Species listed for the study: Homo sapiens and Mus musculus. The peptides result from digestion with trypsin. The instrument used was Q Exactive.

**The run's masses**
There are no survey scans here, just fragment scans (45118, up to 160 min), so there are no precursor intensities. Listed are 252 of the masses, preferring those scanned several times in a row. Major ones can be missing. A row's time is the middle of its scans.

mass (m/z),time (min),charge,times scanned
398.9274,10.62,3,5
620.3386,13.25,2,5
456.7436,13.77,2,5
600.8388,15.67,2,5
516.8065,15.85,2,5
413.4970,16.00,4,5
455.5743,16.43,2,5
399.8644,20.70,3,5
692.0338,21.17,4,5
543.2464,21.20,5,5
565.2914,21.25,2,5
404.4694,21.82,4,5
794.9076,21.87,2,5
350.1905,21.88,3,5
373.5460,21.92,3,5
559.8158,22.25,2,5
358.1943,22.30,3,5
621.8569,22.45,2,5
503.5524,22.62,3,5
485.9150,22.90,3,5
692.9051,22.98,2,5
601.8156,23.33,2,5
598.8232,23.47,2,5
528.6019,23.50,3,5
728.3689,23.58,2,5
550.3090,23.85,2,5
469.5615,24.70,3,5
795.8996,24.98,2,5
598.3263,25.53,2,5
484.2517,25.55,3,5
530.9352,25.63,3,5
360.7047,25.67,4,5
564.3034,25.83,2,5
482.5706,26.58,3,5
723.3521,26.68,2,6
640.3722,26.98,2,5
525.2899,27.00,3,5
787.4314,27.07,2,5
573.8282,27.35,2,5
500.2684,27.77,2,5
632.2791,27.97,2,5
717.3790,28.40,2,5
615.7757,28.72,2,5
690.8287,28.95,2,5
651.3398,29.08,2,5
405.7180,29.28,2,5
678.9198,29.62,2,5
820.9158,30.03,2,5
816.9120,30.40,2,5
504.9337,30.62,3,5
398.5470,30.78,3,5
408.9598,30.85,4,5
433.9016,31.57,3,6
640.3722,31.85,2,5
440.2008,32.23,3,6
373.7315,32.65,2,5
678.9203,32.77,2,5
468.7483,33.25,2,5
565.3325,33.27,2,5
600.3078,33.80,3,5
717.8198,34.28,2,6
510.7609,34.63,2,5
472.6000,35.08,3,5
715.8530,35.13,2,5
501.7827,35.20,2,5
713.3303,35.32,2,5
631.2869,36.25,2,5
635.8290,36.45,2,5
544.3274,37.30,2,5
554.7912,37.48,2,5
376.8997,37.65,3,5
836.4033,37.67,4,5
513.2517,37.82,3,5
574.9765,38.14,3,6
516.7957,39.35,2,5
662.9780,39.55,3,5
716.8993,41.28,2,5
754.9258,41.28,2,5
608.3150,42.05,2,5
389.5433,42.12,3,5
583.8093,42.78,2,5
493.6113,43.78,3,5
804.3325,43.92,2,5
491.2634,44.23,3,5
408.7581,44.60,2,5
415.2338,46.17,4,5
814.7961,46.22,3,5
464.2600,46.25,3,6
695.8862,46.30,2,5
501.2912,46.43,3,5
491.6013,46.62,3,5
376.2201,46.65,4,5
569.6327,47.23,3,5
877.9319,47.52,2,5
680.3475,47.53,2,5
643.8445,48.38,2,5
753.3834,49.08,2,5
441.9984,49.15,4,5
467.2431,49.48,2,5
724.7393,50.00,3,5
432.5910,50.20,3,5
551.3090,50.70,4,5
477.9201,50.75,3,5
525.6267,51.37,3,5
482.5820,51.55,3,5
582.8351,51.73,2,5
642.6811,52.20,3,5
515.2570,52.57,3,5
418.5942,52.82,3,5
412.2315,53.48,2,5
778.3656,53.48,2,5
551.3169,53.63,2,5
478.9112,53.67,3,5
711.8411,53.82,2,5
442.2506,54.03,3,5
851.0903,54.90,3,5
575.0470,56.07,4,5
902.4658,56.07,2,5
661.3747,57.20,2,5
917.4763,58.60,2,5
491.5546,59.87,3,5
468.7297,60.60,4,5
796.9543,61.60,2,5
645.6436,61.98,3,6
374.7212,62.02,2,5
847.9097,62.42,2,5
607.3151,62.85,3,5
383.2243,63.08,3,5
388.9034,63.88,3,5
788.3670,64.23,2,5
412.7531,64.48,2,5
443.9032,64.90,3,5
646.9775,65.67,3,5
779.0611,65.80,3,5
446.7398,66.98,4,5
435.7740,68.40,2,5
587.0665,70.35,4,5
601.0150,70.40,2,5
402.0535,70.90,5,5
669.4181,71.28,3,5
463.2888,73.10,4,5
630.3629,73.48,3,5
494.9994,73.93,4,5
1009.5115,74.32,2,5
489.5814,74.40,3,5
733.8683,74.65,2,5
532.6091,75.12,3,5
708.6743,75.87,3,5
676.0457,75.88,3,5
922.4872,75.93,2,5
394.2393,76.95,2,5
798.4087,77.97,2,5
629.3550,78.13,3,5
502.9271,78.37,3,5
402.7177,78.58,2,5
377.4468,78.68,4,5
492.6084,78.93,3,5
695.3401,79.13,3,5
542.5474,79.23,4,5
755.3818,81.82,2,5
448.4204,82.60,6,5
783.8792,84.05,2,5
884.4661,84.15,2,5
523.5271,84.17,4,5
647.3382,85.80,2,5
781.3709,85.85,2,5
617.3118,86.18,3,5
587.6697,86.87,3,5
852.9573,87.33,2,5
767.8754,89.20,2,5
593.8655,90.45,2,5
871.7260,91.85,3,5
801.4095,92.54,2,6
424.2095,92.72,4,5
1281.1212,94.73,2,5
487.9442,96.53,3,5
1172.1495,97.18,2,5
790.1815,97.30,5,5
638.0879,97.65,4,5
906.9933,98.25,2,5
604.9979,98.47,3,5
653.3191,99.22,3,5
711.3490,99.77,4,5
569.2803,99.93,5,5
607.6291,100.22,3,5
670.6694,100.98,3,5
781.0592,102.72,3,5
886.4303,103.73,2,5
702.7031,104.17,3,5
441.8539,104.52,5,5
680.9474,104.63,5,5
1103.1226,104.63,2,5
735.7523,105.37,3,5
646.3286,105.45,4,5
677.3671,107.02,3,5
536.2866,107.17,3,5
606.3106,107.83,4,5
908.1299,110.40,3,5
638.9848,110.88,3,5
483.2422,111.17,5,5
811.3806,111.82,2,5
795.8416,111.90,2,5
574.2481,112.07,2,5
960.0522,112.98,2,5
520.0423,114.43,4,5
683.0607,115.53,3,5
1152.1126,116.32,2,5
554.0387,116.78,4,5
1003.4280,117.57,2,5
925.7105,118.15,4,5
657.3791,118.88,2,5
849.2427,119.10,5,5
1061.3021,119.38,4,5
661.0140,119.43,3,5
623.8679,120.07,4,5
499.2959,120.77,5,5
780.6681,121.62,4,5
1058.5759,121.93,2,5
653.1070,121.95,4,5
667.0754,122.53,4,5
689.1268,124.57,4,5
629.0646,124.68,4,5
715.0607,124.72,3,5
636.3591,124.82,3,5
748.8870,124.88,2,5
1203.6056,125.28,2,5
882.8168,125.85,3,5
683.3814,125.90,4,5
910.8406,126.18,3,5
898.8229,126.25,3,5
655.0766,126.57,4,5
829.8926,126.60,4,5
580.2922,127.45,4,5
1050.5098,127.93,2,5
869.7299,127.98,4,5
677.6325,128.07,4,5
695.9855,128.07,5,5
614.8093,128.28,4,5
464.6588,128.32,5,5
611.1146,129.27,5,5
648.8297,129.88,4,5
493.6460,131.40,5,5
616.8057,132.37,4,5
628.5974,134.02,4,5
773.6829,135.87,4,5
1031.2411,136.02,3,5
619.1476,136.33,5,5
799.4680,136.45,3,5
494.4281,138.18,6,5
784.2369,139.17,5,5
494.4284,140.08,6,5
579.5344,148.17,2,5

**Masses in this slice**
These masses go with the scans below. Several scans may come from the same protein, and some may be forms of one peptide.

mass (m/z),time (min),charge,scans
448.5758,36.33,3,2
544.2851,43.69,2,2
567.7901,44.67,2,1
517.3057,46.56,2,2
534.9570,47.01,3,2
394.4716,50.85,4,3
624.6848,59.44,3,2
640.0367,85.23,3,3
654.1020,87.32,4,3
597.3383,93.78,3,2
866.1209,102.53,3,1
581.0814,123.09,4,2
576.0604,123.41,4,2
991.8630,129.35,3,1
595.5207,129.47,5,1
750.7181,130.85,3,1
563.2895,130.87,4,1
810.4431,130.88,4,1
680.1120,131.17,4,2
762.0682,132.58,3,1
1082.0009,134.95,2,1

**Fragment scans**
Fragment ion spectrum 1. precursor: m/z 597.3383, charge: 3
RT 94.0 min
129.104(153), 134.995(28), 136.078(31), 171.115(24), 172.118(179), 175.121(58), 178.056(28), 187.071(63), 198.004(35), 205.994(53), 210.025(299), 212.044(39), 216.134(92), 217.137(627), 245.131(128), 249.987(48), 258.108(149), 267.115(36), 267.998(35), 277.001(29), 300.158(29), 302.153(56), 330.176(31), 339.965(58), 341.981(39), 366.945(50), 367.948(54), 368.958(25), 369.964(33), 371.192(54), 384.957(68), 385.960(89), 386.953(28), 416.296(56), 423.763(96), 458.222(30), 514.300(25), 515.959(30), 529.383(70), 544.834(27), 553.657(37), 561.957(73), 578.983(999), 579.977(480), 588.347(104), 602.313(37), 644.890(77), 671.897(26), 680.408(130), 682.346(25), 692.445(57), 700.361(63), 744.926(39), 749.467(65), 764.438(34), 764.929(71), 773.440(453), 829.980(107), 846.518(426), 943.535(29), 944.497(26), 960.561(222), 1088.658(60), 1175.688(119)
Sequences that fit:
* MLGEALSKNPGYIKLR	confident, 99%
Marked peaks: Y immonium = 136.078 | y1 = 175.121 | int. GE = 187.071 | int. SK = 216.134 | a2 = 217.137 | b2 = 245.131 | int. GEA = 258.108 | int. LGE = 300.158 | b3 = 302.153 | int. SKN = 330.176 | int. LGEA = 371.192 | y3 = 416.296 | y7++ = 423.763 | y14+++ = 515.959 | y4 = 529.383 | y9++ = 544.834 | y15+++ = 553.657 | y10++ = 588.347 | y11++ = 644.890 | y12-NH3++ = 671.897 | y12++ = 680.408 | y5 = 692.445 | y13++ = 744.926 | y6 = 749.467 | y14-H2O++ = 764.438 | y14-NH3++ = 764.929 | y14++ = 773.440 | y15++ = 829.980 | y7 = 846.518 | y8-NH3 = 943.535 | y8 = 960.561 | y9 = 1088.658 | y10 = 1175.688

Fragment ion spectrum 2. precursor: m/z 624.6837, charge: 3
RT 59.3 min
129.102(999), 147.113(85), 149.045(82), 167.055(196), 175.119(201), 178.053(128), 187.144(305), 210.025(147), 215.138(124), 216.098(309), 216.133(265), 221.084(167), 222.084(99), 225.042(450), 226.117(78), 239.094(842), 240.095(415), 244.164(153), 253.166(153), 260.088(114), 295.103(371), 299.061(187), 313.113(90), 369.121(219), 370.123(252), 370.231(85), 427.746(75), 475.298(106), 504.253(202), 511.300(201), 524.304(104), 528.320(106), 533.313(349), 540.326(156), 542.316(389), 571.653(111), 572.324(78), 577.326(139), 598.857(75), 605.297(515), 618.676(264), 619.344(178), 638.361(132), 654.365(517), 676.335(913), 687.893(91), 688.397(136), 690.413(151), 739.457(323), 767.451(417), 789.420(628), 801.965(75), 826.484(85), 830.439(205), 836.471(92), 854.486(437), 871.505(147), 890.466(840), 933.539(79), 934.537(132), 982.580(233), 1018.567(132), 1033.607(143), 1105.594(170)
Sequences that fit:
* IRAAQNISKTIATSQNR	confident, 99%
Marked peaks: y1 = 175.119 | int. TI-CO = 187.144 | int. TI = 215.138 | int. SQ = 216.098 | int. SK = 216.133 | b2-NH3 = 253.166 | b8++ = 427.746 | y4 = 504.253 | b10-H2O++ = 533.313 | b5 = 540.326 | b10++ = 542.316 | b11++ = 598.857 | y5 = 605.297 | prec-H2O+++ = 618.676 | b6 = 654.365 | y6 = 676.335 | a7 = 739.457 | b7 = 767.451 | y7 = 789.420 | a8 = 826.484 | b8-H2O = 836.471 | b8 = 854.486 | y8 = 890.466 | b9 = 982.580 | y9 = 1018.567 | y10 = 1105.594

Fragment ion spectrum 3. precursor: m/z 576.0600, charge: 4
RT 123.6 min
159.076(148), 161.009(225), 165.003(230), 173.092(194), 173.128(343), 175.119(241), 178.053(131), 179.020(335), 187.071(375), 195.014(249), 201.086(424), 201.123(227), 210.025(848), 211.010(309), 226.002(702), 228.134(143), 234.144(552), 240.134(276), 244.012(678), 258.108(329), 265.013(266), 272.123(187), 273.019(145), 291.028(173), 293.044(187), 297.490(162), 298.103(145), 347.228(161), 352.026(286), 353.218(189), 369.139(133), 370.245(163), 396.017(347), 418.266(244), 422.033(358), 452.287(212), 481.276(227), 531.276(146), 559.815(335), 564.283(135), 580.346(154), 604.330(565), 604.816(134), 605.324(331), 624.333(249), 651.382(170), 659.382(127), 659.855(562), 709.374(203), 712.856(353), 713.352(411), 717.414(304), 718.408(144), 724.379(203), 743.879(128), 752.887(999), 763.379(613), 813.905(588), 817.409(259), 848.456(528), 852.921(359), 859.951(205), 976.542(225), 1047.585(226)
Sequences that fit:
* QKIVQAEGEAEAAKMLGEALSK	confident, 99%
Marked peaks: y4-NH3++ = 201.123 | y2 = 234.144 | b2-NH3 = 240.134 | int. AEG = 258.108 | int. AEA = 272.123 | y3 = 347.228 | b3-NH3 = 353.218 | b3 = 370.245 | y4 = 418.266 | b4-NH3 = 452.287 | y11++ = 559.815 | b5-NH3 = 580.346 | y6 = 604.330 | y12++ = 624.333 | b6-NH3 = 651.382 | y13++ = 659.855 | y7 = 717.414 | y14++ = 724.379 | y15-H2O++ = 743.879 | y15++ = 752.887 | y16++ = 817.409 | y8 = 848.456 | y17++ = 852.921 | y9 = 976.542 | y10 = 1047.585

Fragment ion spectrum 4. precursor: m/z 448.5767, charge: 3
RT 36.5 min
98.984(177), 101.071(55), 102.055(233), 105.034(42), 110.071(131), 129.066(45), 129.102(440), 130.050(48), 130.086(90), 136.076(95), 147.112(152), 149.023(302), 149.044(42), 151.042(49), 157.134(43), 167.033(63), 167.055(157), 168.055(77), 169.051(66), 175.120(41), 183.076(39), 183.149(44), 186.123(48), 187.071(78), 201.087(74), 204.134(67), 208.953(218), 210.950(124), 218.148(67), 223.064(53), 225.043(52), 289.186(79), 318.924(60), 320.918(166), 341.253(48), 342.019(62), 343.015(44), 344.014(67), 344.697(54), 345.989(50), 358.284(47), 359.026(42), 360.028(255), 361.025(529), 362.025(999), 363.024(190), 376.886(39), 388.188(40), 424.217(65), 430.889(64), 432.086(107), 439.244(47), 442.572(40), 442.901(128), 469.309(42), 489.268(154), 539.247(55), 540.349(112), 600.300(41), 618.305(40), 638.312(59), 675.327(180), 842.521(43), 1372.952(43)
Sequences that fit:
* KIVQAEGEAEAAK	confident, 99%
Marked peaks: Q immonium = 101.071 | E immonium = 102.055 | y1-H2O = 129.102 | y1-NH3 = 130.086 | y1 = 147.112 | y2 = 218.148 | y3 = 289.186 | b3 = 341.253 | prec-H2O+++ = 442.572 | prec-NH3+++ = 442.901 | b4 = 469.309 | y5 = 489.268 | b5 = 540.349 | y6-H2O = 600.300 | y6 = 618.305 | y7 = 675.327

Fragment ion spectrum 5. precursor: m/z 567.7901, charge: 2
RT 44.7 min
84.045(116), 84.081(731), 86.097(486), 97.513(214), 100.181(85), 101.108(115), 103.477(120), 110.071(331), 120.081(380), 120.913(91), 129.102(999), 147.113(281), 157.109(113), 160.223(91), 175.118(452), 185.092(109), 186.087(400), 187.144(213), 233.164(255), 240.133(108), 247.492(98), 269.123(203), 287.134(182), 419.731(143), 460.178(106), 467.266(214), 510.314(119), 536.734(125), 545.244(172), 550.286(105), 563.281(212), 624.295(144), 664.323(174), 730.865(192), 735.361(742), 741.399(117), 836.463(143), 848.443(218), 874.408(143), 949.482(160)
Sequences that fit:
* ANTLATSDVSR	confident, 99%
Marked peaks: L/I immonium = 86.097 | y1-H2O = 157.109 | y1 = 175.118 | b2 = 186.087 | b3-H2O = 269.123 | b3 = 287.134 | y5 = 563.281 | y6 = 664.323 | y7 = 735.361 | y8 = 848.443

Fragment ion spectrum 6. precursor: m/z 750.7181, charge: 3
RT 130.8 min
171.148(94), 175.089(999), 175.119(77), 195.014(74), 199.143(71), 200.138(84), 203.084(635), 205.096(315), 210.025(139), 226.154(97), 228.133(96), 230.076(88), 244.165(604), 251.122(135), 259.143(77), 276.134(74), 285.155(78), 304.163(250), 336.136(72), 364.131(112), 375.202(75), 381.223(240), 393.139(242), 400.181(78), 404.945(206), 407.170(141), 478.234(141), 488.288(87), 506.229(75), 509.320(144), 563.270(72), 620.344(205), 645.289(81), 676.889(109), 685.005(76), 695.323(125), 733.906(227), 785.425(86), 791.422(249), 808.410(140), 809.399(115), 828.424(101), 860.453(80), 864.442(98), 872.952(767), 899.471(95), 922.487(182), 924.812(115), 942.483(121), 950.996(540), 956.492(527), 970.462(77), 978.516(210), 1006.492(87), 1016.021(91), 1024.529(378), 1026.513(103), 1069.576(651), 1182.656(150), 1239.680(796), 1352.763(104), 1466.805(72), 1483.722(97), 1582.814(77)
Sequences that fit:
* AMFGVYDNIGILGNFEKHPK	confident, 99%
Marked peaks: a2 = 175.089 | int. NI-CO = 200.138 | b2 = 203.084 | int. FG = 205.096 | y2-H2O = 226.154 | int. NI = 228.133 | int. DN = 230.076 | y2 = 244.165 | int. NIG = 285.155 | int. FGV = 304.163 | int. MFG = 336.136 | y3 = 381.223 | int. YDN = 393.139 | int. DNIG = 400.181 | b4 = 407.170 | y4 = 509.320 | y11++ = 620.344 | y12++ = 676.889 | y13++ = 733.906 | y6 = 785.425 | y14++ = 791.422 | y15-NH3++ = 864.442 | y15++ = 872.952 | y7 = 899.471 | y16++ = 922.487 | y17-NH3++ = 942.483 | y17++ = 950.996 | y8 = 956.492 | y18-NH3++ = 1016.021 | y18++ = 1024.529 | y9 = 1069.576 | y10 = 1182.656 | y11 = 1239.680 | y12 = 1352.763 | y13 = 1466.805

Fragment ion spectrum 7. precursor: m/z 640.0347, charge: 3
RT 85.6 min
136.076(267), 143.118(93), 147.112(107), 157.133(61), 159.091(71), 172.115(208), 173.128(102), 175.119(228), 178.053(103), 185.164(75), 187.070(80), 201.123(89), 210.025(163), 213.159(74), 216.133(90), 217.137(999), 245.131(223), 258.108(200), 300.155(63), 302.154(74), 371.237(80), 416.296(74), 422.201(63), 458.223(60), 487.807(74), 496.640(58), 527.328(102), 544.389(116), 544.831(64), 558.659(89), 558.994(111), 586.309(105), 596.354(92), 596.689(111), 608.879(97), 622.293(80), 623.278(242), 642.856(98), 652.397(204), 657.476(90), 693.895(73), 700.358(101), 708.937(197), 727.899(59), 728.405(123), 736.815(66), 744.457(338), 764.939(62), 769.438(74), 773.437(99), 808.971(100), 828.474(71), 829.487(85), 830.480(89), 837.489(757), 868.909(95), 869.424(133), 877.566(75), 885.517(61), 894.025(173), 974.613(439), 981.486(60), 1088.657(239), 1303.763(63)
Relative to scan 1, the neutral mass is about 128.09 Da heavier. The peaks in common include scan 1's b2 and b3. Moved by the same mass, divided by the ion's charge: that scan's y3 to 544.389 (y4 here), y4 to 657.476 (y5 here), y6 to 877.566 (y7 here), y7 to 974.613 (y8 here), y7++ to 487.807 (y8++ here).
Sequences that fit:
* MLGEALSKNPGYIKLRK	confident, 99%
Marked peaks: Y immonium = 136.076 | y1 = 147.112 | int. LS-CO = 173.128 | int. GE = 187.070 | int. LS = 201.123 | int. SK = 216.133 | a2 = 217.137 | b2 = 245.131 | int. GEA = 258.108 | int. LGE = 300.155 | b3 = 302.154 | y3 = 416.296 | y8++ = 487.807 | y4 = 544.389 | y9++ = 544.831 | y15+++ = 558.659 | y15+++ isotope = 558.994 | y16+++ = 596.354 | y16+++ isotope = 596.689 | y10++ = 608.879 | y11++ = 652.397 | y5 = 657.476 | y12++ = 708.937 | y13++ = 744.457 | y14++ = 808.971 | y15-H2O++ = 828.474 | y15++ = 837.489 | y7 = 877.566 | y16-NH3++ = 885.517 | y16++ = 894.025 | y8 = 974.613 | y9 = 1088.657

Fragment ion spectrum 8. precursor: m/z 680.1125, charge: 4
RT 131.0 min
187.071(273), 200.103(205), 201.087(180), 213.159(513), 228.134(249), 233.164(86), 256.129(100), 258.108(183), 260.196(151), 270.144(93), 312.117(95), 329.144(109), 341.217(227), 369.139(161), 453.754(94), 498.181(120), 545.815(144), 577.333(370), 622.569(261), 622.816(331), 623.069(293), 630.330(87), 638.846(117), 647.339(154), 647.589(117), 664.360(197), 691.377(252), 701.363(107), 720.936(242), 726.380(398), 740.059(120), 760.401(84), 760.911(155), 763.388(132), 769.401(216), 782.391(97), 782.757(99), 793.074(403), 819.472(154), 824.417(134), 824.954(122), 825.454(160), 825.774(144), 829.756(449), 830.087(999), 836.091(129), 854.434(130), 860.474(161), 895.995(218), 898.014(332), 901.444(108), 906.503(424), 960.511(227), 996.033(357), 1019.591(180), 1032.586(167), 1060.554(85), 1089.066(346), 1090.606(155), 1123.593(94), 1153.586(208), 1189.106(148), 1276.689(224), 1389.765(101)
Sequences that fit:
* IVQAEGEAEAAKMLGEALSKNPGYIK	confident, 99%
Marked peaks: int. EG = 187.071 | int. QA = 200.103 | int. AE = 201.087 | b2 = 213.159 | int. VQ = 228.134 | int. AEG = 258.108 | y2 = 260.196 | int. QAE = 329.144 | b3 = 341.217 | y8++ = 453.754 | y10++ = 545.815 | y5 = 577.333 | y12-NH3++ = 630.330 | y12++ = 638.846 | y19+++ = 664.360 | y6 = 691.377 | y21+++ = 726.380 | y14++ = 760.911 | y22+++ = 769.401 | y23+++ = 793.074 | y7 = 819.472 | y15++ = 824.954 | y15++ isotope = 825.454 | y16++ = 860.474 | y17++ = 895.995 | y8 = 906.503 | y18++ = 960.511 | y19++ = 996.033 | y9 = 1019.591 | y20++ = 1060.554 | y21++ = 1089.066 | y22++ = 1153.586 | y23++ = 1189.106 | y12 = 1276.689 | y13 = 1389.765

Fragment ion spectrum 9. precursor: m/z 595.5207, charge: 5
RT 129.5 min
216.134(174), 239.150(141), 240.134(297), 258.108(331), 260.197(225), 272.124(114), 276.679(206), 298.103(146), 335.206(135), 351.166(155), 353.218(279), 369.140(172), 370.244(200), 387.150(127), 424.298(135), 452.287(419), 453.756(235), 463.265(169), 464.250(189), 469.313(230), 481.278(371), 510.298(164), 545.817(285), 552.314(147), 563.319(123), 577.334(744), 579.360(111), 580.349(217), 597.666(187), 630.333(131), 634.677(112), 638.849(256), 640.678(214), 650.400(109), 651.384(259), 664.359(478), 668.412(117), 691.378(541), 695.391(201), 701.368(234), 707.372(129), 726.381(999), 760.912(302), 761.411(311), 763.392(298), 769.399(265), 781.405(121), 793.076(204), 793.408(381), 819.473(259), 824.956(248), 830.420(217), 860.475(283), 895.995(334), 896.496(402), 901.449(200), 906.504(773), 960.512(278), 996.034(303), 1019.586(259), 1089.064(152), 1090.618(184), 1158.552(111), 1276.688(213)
Against scan 8, the neutral mass is about 256.15 Da heavier. Recurring here: that scan's y17++, y18++, y19++, y19+++, y21++, y21+++, y22+++ and y23+++. Moved by the same mass: that scan's b2 to 469.313 (b4 here).
Sequences that fit:
* QKIVQAEGEAEAAKMLGEALSKNPGYIK	confident, 99%
Marked peaks: int. SK = 216.134 | b2-H2O = 239.150 | b2-NH3 = 240.134 | int. AEG = 258.108 | y2 = 260.197 | int. AEA = 272.124 | b3-NH3 = 353.218 | b3 = 370.244 | int. AEGE = 387.150 | b4-NH3 = 452.287 | y8++ = 453.756 | b4 = 469.313 | y9++ = 510.298 | y10++ = 545.817 | y5 = 577.334 | b5-H2O = 579.360 | b5-NH3 = 580.349 | y17+++ = 597.666 | y12-NH3++ = 630.333 | y12++ = 638.849 | y18+++ = 640.678 | b6-H2O = 650.400 | b6-NH3 = 651.384 | y19+++ = 664.359 | b6 = 668.412 | y6 = 691.378 | y13++ = 695.391 | y20+++ = 707.372 | y21+++ = 726.381 | y14++ = 760.912 | y14++ isotope = 761.411 | y22+++ = 769.399 | y23+++ = 793.076 | y23+++ isotope = 793.408 | y7 = 819.473 | y15++ = 824.956 | y16++ = 860.475 | y17++ = 895.995 | y17++ isotope = 896.496 | y8 = 906.504 | y18++ = 960.512 | y19++ = 996.034 | y9 = 1019.586 | y21++ = 1089.064 | y10 = 1090.618 | y12 = 1276.688

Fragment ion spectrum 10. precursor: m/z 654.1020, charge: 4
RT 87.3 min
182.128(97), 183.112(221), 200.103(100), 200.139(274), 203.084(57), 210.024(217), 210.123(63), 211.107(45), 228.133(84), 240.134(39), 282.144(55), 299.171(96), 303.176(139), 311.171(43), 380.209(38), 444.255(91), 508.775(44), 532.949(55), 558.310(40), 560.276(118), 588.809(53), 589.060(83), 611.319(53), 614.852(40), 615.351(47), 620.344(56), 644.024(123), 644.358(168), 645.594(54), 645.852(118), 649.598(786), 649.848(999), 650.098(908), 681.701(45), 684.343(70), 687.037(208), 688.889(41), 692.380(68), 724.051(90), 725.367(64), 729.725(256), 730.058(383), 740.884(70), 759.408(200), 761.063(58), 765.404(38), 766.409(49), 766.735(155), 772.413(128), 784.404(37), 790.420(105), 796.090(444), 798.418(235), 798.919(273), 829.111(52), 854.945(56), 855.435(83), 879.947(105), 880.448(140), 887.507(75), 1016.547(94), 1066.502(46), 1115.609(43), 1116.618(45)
Sequences that fit:
* QVAQQEAQRAQFLVEKAKQEQR	confident, 99%
Marked peaks: int. AQ = 200.103 | a2 = 200.139 | b2-H2O = 210.123 | b2-NH3 = 211.107 | b2 = 228.133 | b3-NH3 = 282.144 | b3 = 299.171 | y2 = 303.176 | y6++ = 380.209 | y7++ = 444.255 | y8++ = 508.775 | y9++ = 558.310 | y4 = 560.276 | y10++ = 614.852 | y10++ isotope = 615.351 | y15+++ = 620.344 | y16+++ = 644.024 | y16+++ isotope = 644.358 | prec-H2O++++ = 649.598 | prec-NH3++++ = 649.848 | prec-NH3++++ isotope = 650.098 | y17+++ = 687.037 | y18+++ = 729.725 | y18+++ isotope = 730.058 | b13-H2O++ = 740.884 | y6 = 759.408 | y19+++ = 772.413 | b14-H2O++ = 790.420 | y20+++ = 796.090 | y21+++ = 829.111 | b15-H2O++ = 854.945 | b15-NH3++ = 855.435 | y7 = 887.507 | y8 = 1016.547 | y9 = 1115.609 | y9 isotope = 1116.618

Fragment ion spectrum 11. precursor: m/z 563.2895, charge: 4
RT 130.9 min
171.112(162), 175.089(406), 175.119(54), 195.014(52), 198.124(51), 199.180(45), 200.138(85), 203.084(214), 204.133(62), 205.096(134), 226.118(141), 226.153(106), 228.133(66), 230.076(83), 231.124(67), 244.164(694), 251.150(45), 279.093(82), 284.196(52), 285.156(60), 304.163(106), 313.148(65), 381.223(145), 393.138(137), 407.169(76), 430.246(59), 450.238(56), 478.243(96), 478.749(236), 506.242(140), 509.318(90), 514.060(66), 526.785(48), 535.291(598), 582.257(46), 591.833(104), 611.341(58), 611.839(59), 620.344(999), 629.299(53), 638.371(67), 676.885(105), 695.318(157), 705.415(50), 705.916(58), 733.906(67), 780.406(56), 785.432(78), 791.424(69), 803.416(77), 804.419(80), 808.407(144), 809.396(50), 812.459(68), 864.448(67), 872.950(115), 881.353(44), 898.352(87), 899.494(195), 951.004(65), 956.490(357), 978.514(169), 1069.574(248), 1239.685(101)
The same neutral mass as scan 6, at another charge and at about the same time. The peaks in common include that scan's y9, y11, y11++, y12++, y13++, y14++, y15++ and y17++.
Sequences that fit:
* AMFGVYDNIGILGNFEKHPK	confident, 99%
Marked peaks: int. IG = 171.112 | a2 = 175.089 | int. NI-CO = 200.138 | b2 = 203.084 | int. FG = 205.096 | y2-H2O = 226.153 | int. NI = 228.133 | int. DN = 230.076 | y2 = 244.164 | int. IGI = 284.196 | int. NIG = 285.156 | int. FGV = 304.163 | y3 = 381.223 | int. YDN = 393.138 | b4 = 407.169 | y7++ = 450.238 | a5 = 478.243 | y8++ = 478.749 | b5 = 506.242 | y4 = 509.318 | y9++ = 535.291 | y10++ = 591.833 | y11-H2O++ = 611.341 | y11-H2O++ isotope = 611.839 | y11++ = 620.344 | y12++ = 676.885 | y13++ = 733.906 | y6 = 785.432 | y14++ = 791.424 | y15++ = 872.950 | b8-NH3 = 881.353 | y17++ = 951.004 | y8 = 956.490 | y9 = 1069.574 | y11 = 1239.685

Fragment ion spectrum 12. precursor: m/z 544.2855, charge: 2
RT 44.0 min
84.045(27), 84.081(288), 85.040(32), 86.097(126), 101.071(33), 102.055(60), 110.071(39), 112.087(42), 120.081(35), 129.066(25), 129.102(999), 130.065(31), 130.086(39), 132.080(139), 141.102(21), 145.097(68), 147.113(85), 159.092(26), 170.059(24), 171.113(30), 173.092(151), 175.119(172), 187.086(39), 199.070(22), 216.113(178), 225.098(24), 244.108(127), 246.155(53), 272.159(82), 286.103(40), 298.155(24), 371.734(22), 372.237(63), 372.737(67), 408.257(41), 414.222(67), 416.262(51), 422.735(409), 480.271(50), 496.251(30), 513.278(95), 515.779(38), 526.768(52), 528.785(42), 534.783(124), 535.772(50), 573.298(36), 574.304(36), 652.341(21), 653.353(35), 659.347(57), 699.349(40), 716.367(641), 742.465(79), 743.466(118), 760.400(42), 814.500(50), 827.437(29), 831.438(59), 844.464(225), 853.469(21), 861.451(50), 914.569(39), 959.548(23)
Sequences that fit:
* GWKGNELQR	confident, 99%
Marked peaks: E-H2O immonium = 84.045 | K-NH3 immonium = 84.081 | L/I immonium = 86.097 | Q immonium = 101.071 | E immonium = 102.055 | R-NH3 immonium = 112.087 | W immonium = 159.092 | y1 = 175.119 | a2 = 216.113 | b2 = 244.108 | y7-NH3++ = 414.222 | y3 = 416.262 | y7++ = 422.735 | y8++ = 515.779 | prec-NH3++ = 535.772 | y5 = 659.347 | y6 = 716.367 | y7-NH3 = 827.437 | y7 = 844.464

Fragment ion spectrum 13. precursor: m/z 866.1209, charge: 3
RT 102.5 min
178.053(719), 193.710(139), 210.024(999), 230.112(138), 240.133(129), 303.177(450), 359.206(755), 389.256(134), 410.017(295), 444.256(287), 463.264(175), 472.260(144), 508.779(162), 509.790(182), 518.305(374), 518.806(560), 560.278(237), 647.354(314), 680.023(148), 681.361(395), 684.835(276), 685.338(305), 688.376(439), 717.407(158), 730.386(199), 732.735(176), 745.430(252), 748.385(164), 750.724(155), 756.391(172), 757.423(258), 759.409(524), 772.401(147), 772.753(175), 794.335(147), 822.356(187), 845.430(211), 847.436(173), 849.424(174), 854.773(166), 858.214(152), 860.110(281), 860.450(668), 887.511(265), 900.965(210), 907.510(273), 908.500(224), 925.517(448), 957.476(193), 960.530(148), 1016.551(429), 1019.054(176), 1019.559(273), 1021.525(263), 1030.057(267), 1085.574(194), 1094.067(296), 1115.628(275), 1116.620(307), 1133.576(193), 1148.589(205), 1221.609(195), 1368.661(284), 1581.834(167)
Against scan 10, the neutral mass is about 17.04 Da lighter. Shared peaks include scan 10's y2, y4, y6, y7, y7++, y8, y8++ and y9.
Sequences that fit:
* (pyro)-QVAQQEAQRAQFLVEKAKQEQR	confident, 99%
Marked peaks: y2 = 303.177 | y7++ = 444.256 | y8++ = 508.779 | y4 = 560.278 | b12++ = 684.835 | b12++ isotope = 685.338 | y5 = 688.376 | y6 = 759.409 | prec-H2O+++ = 860.110 | prec-NH3+++ = 860.450 | y7 = 887.511 | y8 = 1016.551 | b18++ = 1019.054 | b18++ isotope = 1019.559 | y17++ = 1030.057 | y18-NH3++ = 1085.574 | y18++ = 1094.067 | y9 = 1115.628 | b11 = 1221.609 | b12 = 1368.661

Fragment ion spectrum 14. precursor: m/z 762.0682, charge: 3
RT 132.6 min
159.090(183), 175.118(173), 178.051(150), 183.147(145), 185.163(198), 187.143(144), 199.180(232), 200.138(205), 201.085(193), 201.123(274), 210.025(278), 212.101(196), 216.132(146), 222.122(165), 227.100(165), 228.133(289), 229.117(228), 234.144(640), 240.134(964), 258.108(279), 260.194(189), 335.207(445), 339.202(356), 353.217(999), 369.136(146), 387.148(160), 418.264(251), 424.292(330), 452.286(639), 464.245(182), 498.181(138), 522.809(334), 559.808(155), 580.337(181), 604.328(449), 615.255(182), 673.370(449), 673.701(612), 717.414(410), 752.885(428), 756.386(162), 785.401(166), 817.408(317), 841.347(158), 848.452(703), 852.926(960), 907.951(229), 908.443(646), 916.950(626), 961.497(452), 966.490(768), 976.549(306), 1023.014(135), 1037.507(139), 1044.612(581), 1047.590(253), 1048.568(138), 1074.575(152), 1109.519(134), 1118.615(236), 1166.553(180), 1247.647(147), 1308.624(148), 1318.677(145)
Relative to scan 3, this peptide measures about 17.03 Da lighter. Shared peaks include that scan's y7, y8, y9, y10, y11++, y15++, y16++ and y17++. Shifted by that mass: scan 3's b3 to 353.217.
Sequences that fit:
* (pyro)-QKIVQAEGEAEAAKMLGEALSK	confident, 99%
Marked peaks: int. AK = 200.138 | int. AE = 201.085 | y4-NH3++ = 201.123 | y2-H2O = 216.132 | b2-H2O = 222.122 | int. VQ = 228.133 | y2 = 234.144 | b2 = 240.134 | int. AEG = 258.108 | b3-H2O = 335.207 | b3 = 353.217 | int. AEGE = 387.148 | y4 = 418.264 | a4 = 424.292 | b4 = 452.286 | y11++ = 559.808 | b5 = 580.337 | y6 = 604.328 | y7 = 717.414 | y15++ = 752.885 | prec-NH3+++ = 756.386 | y16++ = 817.408 | y8 = 848.452 | y17++ = 852.926 | y18-H2O++ = 907.951 | y18-NH3++ = 908.443 | y18++ = 916.950 | b9 = 966.490 | y9 = 976.549 | y20++ = 1023.014 | b10 = 1037.507 | y10 = 1047.590 | y11 = 1118.615 | b11 = 1166.553 | y12 = 1247.647 | b13 = 1308.624

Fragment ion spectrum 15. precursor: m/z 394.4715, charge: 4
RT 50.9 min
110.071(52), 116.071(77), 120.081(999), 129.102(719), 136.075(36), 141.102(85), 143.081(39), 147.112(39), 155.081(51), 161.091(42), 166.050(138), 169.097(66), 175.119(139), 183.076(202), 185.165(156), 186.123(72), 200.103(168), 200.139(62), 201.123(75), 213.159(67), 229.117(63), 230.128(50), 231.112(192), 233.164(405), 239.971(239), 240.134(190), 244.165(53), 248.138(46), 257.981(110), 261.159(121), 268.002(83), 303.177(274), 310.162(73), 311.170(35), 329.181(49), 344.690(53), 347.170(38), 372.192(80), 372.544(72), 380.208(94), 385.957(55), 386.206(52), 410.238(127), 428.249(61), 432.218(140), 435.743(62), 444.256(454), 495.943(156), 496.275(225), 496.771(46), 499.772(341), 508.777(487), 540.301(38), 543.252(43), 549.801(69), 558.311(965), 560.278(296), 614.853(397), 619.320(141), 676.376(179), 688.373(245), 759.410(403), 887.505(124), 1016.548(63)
Against scan 10, the neutral mass is about 1038.52 Da lighter. Shared peaks include scan 10's y2, y4, y6, y6++, y8, y8++, y9++ and y10++.
Sequences that fit:
* AQFLVEKAKQEQR	confident, 99%
Marked peaks: F immonium = 120.081 | y1 = 175.119 | b2-NH3 = 183.076 | int. LV-CO = 185.165 | b2 = 200.103 | int. KA = 200.139 | int. VE-CO = 201.123 | int. LV = 213.159 | int. VE = 229.117 | y5+++ = 230.128 | int. FL-CO = 233.164 | int. FL = 261.159 | y2 = 303.177 | int. EKA-H2O = 311.170 | int. EKA = 329.181 | y5++ = 344.690 | b3 = 347.170 | y9+++ = 372.544 | y6++ = 380.208 | int. KQE = 386.206 | y10+++ = 410.238 | int. VEKA = 428.249 | y3 = 432.218 | b8-NH3++ = 435.743 | b8++ = 444.256 | y8-H2O++ = 499.772 | y8++ = 508.777 | y4-NH3 = 543.252 | y9-NH3++ = 549.801 | y9++ = 558.311 | y4 = 560.278 | y10++ = 614.853 | b6 = 688.373 | y6 = 759.410 | b8 = 887.505 | y8 = 1016.548

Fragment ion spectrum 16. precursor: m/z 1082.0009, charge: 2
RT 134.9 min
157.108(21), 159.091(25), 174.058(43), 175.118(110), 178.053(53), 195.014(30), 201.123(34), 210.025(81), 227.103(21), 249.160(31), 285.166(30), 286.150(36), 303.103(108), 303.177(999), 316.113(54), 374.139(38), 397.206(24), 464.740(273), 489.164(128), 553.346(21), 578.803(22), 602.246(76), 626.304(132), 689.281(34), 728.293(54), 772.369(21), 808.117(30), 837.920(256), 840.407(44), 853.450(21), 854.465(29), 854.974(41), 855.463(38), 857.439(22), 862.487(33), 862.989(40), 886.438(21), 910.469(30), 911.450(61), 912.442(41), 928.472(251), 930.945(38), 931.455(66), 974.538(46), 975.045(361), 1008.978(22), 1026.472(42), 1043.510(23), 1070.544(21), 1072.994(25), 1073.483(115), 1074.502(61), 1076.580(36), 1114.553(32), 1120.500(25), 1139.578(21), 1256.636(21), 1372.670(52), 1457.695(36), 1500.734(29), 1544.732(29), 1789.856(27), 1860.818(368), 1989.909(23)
Sequences that fit:
* (ac)-MEADLSGFNIDAPRWDQR	confident, 99%
Marked peaks: y1-H2O = 157.108 | W immonium = 159.091 | b1 = 174.058 | y1 = 175.118 | int. LS = 201.123 | y2-H2O = 285.166 | y2-NH3 = 286.150 | b2 = 303.103 | y2 = 303.177 | int. EAD = 316.113 | b3 = 374.139 | int. IDAP = 397.206 | b4 = 489.164 | y9++ = 578.803 | b5 = 602.246 | b6 = 689.281 | b7-H2O = 728.293 | y13-H2O++ = 772.369 | y14++ = 837.920 | y6-NH3 = 840.407 | y6 = 857.439 | y15-H2O++ = 886.438 | y7-H2O = 910.469 | y7-NH3 = 911.450 | y7 = 928.472 | y16++ = 930.945 | y16++ isotope = 931.455 | y8-NH3 = 1026.472 | y8 = 1043.510 | prec-H2O++ = 1072.994 | prec-NH3++ = 1073.483 | b10 = 1120.500 | y12-NH3 = 1457.695 | y13-NH3 = 1544.732 | y15 = 1789.856 | b16 = 1860.818

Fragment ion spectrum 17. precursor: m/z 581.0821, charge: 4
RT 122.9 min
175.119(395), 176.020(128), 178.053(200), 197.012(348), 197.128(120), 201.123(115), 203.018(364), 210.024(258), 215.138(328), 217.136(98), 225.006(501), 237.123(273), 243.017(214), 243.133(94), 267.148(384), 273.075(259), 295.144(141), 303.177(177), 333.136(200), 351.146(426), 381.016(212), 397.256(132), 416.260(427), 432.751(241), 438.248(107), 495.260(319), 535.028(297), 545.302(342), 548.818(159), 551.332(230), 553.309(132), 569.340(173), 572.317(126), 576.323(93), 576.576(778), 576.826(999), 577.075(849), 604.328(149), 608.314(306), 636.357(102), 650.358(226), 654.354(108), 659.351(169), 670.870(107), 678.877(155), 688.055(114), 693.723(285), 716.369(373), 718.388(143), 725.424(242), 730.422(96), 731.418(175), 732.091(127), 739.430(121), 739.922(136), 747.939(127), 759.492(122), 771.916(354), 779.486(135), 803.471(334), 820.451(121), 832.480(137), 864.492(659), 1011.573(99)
Compared with scan 12, the neutral mass is about 1233.74 Da heavier. Recurring here: scan 12's y1, y3, y5 and y6.
Sequences that fit:
* ELIRGPIWLRGWKGNELQR	confident, 99%
Marked peaks: y1 = 175.119 | a2 = 215.138 | b2 = 243.133 | y2 = 303.177 | y3 = 416.260 | y4 = 545.302 | y18++++ = 548.818 | b5-H2O = 551.332 | b5 = 569.340 | prec-H2O++++ = 576.576 | prec-NH3++++ = 576.826 | prec-NH3++++ isotope = 577.075 | y5 = 659.351 | y11++ = 678.877 | y17+++ = 693.723 | y6 = 716.369 | b12-H2O++ = 730.422 | y18+++ = 731.418 | b12++ = 739.430 | y12++ = 771.916 | b7 = 779.486 | b13++ = 803.471

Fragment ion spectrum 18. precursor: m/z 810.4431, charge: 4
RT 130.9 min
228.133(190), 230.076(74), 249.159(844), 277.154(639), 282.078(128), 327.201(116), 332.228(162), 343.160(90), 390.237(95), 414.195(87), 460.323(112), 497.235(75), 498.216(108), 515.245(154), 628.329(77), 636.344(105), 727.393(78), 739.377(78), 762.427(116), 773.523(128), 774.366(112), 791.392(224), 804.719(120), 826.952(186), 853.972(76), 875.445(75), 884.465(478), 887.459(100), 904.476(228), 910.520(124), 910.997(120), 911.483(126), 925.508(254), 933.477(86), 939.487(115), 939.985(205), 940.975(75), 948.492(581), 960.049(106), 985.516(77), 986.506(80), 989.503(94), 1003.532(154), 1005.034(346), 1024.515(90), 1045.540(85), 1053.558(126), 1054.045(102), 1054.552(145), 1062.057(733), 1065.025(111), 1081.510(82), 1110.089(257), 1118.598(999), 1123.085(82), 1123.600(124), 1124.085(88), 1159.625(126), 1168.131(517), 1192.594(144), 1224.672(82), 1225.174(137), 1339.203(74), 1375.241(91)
Sequences that fit:
* IYLTADNLVLNLQDESFTRGSDSLIKGKK	fairly confident, 90%
Marked peaks: int. NL = 228.133 | int. DN = 230.076 | a2 = 249.159 | b2 = 277.154 | int. NLV = 327.201 | y3 = 332.228 | int. DNL = 343.160 | b3 = 390.237 | int. ADNL = 414.195 | y4 = 460.323 | y14++ = 762.427 | y7 = 773.523 | b7-NH3 = 774.366 | b7 = 791.392 | y15++ = 826.952 | y16++ = 884.465 | b8 = 904.476 | y17-H2O++ = 939.487 | y17-NH3++ = 939.985 | y17++ = 948.492 | y18++ = 1005.034 | y19++ = 1062.057 | y20-NH3++ = 1110.089 | y20++ = 1118.598 | y21-NH3++ = 1159.625 | y21++ = 1168.131 | y22++ = 1224.672 | y22++ isotope = 1225.174 | y24++ = 1339.203

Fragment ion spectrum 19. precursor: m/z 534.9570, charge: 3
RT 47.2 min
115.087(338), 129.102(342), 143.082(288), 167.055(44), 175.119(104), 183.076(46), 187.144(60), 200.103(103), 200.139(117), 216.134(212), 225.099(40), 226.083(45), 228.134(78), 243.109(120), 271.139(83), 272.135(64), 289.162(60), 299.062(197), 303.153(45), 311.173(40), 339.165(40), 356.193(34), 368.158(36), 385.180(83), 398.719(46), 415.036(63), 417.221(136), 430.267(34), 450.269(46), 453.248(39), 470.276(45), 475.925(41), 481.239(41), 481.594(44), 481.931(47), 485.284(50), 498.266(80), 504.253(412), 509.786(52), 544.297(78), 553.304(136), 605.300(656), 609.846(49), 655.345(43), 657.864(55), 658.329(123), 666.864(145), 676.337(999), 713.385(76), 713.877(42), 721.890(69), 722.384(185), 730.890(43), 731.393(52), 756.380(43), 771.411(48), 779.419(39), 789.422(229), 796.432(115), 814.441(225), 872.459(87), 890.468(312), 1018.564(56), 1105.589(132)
Against scan 2, this peptide measures about 269.18 Da lighter. Recurring here: that scan's y1, y4, y5, y6, y7, y8, y9 and y10. Shifted by that mass: scan 2's b5 to 271.139 (b3 here), b6 to 385.180 (b4 here), b7 to 498.266 (b5 here).
Sequences that fit:
* AAQNISKTIATSQNR	confident, 99%
Marked peaks: a2 = 115.087 | b2 = 143.082 | y1 = 175.119 | int. AQ = 200.103 | int. NI-CO = 200.139 | int. SK = 216.134 | int. NI = 228.134 | int. QN = 243.109 | b3 = 271.139 | y2-NH3 = 272.135 | y2 = 289.162 | y5++ = 303.153 | int. QNI = 356.193 | b4-NH3 = 368.158 | b4 = 385.180 | b8-H2O++ = 398.719 | y3 = 417.221 | int. ISKT = 430.267 | a5 = 470.276 | b5-NH3 = 481.239 | b5 = 498.266 | y4 = 504.253 | y9++ = 509.786 | y10-H2O++ = 544.297 | y10++ = 553.304 | y5 = 605.300 | y11++ = 609.846 | y6-H2O = 658.329 | y12++ = 666.864 | y6 = 676.337 | y13-H2O++ = 721.890 | y13-NH3++ = 722.384 | y13++ = 730.890 | y13++ isotope = 731.393 | y7-H2O = 771.411 | y7 = 789.422 | b8-H2O = 796.432 | b8 = 814.441 | y8-H2O = 872.459 | y8 = 890.468 | y9 = 1018.564 | y10 = 1105.589

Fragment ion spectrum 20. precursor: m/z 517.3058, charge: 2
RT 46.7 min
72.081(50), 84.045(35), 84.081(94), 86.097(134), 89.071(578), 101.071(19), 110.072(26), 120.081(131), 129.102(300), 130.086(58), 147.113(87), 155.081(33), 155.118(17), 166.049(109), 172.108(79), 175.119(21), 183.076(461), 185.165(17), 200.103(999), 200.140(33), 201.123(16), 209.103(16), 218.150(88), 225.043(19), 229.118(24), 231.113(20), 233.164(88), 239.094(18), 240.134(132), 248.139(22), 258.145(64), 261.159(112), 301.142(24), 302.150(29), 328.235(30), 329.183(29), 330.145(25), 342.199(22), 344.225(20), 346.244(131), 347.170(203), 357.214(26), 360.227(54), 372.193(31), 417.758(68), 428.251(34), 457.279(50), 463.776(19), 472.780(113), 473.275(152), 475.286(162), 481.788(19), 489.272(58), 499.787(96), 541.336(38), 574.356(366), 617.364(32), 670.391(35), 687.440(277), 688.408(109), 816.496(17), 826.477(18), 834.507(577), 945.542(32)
Compared with scan 15, the neutral mass is about 541.26 Da lighter. Shared peaks include that scan's b2 and b3. Shifted by that mass, divided by the ion's charge: that scan's y6 to 218.150 (y2 here), y8 to 475.286 (y4 here), y10++ to 344.225 (y6++ here).
Sequences that fit:
* AQFLVEKAK	confident, 99%
Marked peaks: V immonium = 72.081 | E-H2O immonium = 84.045 | K-NH3 immonium = 84.081 | L/I immonium = 86.097 | Q immonium = 101.071 | F immonium = 120.081 | y1-H2O = 129.102 | y1-NH3 = 130.086 | y1 = 147.113 | a2 = 172.108 | b2-NH3 = 183.076 | b2 = 200.103 | y2-H2O = 200.140 | y2-NH3 = 201.123 | y2 = 218.150 | int. VE = 229.118 | int. FL-CO = 233.164 | int. EK-H2O = 240.134 | int. EK = 258.145 | int. FL = 261.159 | y3-H2O = 328.235 | int. EKA = 329.183 | b3-NH3 = 330.145 | y6++ = 344.225 | y3 = 346.244 | b3 = 347.170 | int. VEK = 357.214 | int. FLV = 360.227 | y7++ = 417.758 | int. VEKA = 428.251 | y4-H2O = 457.279 | y8-H2O++ = 472.780 | y8-NH3++ = 473.275 | y4 = 475.286 | y8++ = 481.788 | int. FLVE = 489.272 | y5 = 574.356 | y6 = 687.440 | y7-H2O = 816.496 | y7 = 834.507 | y8-NH3 = 945.542

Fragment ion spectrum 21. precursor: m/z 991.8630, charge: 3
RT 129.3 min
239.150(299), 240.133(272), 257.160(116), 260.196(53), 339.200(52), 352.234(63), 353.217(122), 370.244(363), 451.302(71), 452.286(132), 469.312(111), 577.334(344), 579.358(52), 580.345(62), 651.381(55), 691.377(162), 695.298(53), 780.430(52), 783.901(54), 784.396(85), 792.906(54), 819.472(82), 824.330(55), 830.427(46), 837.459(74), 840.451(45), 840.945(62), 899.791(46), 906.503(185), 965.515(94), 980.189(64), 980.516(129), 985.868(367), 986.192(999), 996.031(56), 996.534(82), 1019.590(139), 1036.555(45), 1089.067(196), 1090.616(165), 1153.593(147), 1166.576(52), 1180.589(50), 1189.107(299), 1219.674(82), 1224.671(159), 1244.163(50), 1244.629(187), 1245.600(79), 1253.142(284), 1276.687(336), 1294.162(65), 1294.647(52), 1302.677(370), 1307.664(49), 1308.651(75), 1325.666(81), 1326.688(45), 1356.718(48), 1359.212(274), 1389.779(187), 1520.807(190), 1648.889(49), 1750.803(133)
The same neutral mass as scan 9, in a different charge state and at about the same time. Shared peaks include scan 9's y6, y7, y8, y9, y10, y12, y19++ and y21++.
Sequences that fit:
* QKIVQAEGEAEAAKMLGEALSKNPGYIK	confident, 99%
Marked peaks: b2-H2O = 239.150 | b2-NH3 = 240.133 | b2 = 257.160 | y2 = 260.196 | b3-H2O = 352.234 | b3-NH3 = 353.217 | b3 = 370.244 | b4-H2O = 451.302 | b4-NH3 = 452.286 | b4 = 469.312 | y5 = 577.334 | b5-H2O = 579.358 | b5-NH3 = 580.345 | b6-NH3 = 651.381 | y6 = 691.377 | b7-NH3 = 780.430 | b15-H2O++ = 783.901 | b15-NH3++ = 784.396 | b15++ = 792.906 | y7 = 819.472 | b16-H2O++ = 840.451 | y8 = 906.503 | prec-NH3+++ = 986.192 | y19++ = 996.031 | y19++ isotope = 996.534 | y9 = 1019.590 | y21++ = 1089.067 | y10 = 1090.616 | y22++ = 1153.593 | b11-NH3 = 1166.576 | y23-NH3++ = 1180.589 | y23++ = 1189.107 | y11 = 1219.674 | y24-NH3++ = 1244.629 | y24++ = 1253.142 | y12 = 1276.687 | y25-NH3++ = 1294.162 | y25++ = 1302.677 | b13-H2O = 1307.664 | b13-NH3 = 1308.651 | b13 = 1325.666 | y26++ = 1359.212 | y13 = 1389.779 | y14 = 1520.807

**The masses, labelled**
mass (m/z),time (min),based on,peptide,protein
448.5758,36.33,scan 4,KIVQAEGEAEAAK,PHB2
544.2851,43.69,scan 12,GWKGNELQR,MRPL51
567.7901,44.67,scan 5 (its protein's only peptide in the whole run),ANTLATSDVSR,MPHOSPH9 (rests on one peptide)
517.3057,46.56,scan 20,AQFLVEKAK,PHB2
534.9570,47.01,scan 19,AAQNISKTIATSQNR,PHB2
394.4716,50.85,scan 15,AQFLVEKAKQEQR,PHB2
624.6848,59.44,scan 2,IRAAQNISKTIATSQNR,PHB2
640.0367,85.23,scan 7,MLGEALSKNPGYIKLRK,PHB2
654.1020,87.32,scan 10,QVAQQEAQRAQFLVEKAKQEQR,PHB2
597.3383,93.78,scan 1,MLGEALSKNPGYIKLR,PHB2
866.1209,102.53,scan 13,(pyro)-QVAQQEAQRAQFLVEKAKQEQR,PHB2
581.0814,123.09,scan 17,ELIRGPIWLRGWKGNELQR,MRPL51
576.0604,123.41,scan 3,QKIVQAEGEAEAAKMLGEALSK,PHB2
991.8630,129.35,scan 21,QKIVQAEGEAEAAKMLGEALSKNPGYIK,PHB2
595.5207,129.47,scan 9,QKIVQAEGEAEAAKMLGEALSKNPGYIK,PHB2
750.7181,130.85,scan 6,AMFGVYDNIGILGNFEKHPK,MRPL51
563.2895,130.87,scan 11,AMFGVYDNIGILGNFEKHPK,MRPL51
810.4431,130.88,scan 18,IYLTADNLVLNLQDESFTRGSDSLIKGKK,PHB2
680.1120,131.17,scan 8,IVQAEGEAEAAKMLGEALSKNPGYIK,PHB2
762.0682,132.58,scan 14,(pyro)-QKIVQAEGEAEAAKMLGEALSK,PHB2
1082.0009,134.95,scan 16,(ac)-MEADLSGFNIDAPRWDQR,SFXN2

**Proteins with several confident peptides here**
- Scans 1, 2, 3, 4, 7, 8, 9, 10, 13, 14, 15, 18, 19, 20 and 21: 12 peptides of Prohibitin-2 (PHB2, Q99623). These scans cover residues 201-299 of its 299 residues.
- Scans 6, 11, 12 and 17: 3 peptides of Large ribosomal subunit protein mL51 (MRPL51, Q4U2R6). These scans cover residues 52-90 of its 128 residues.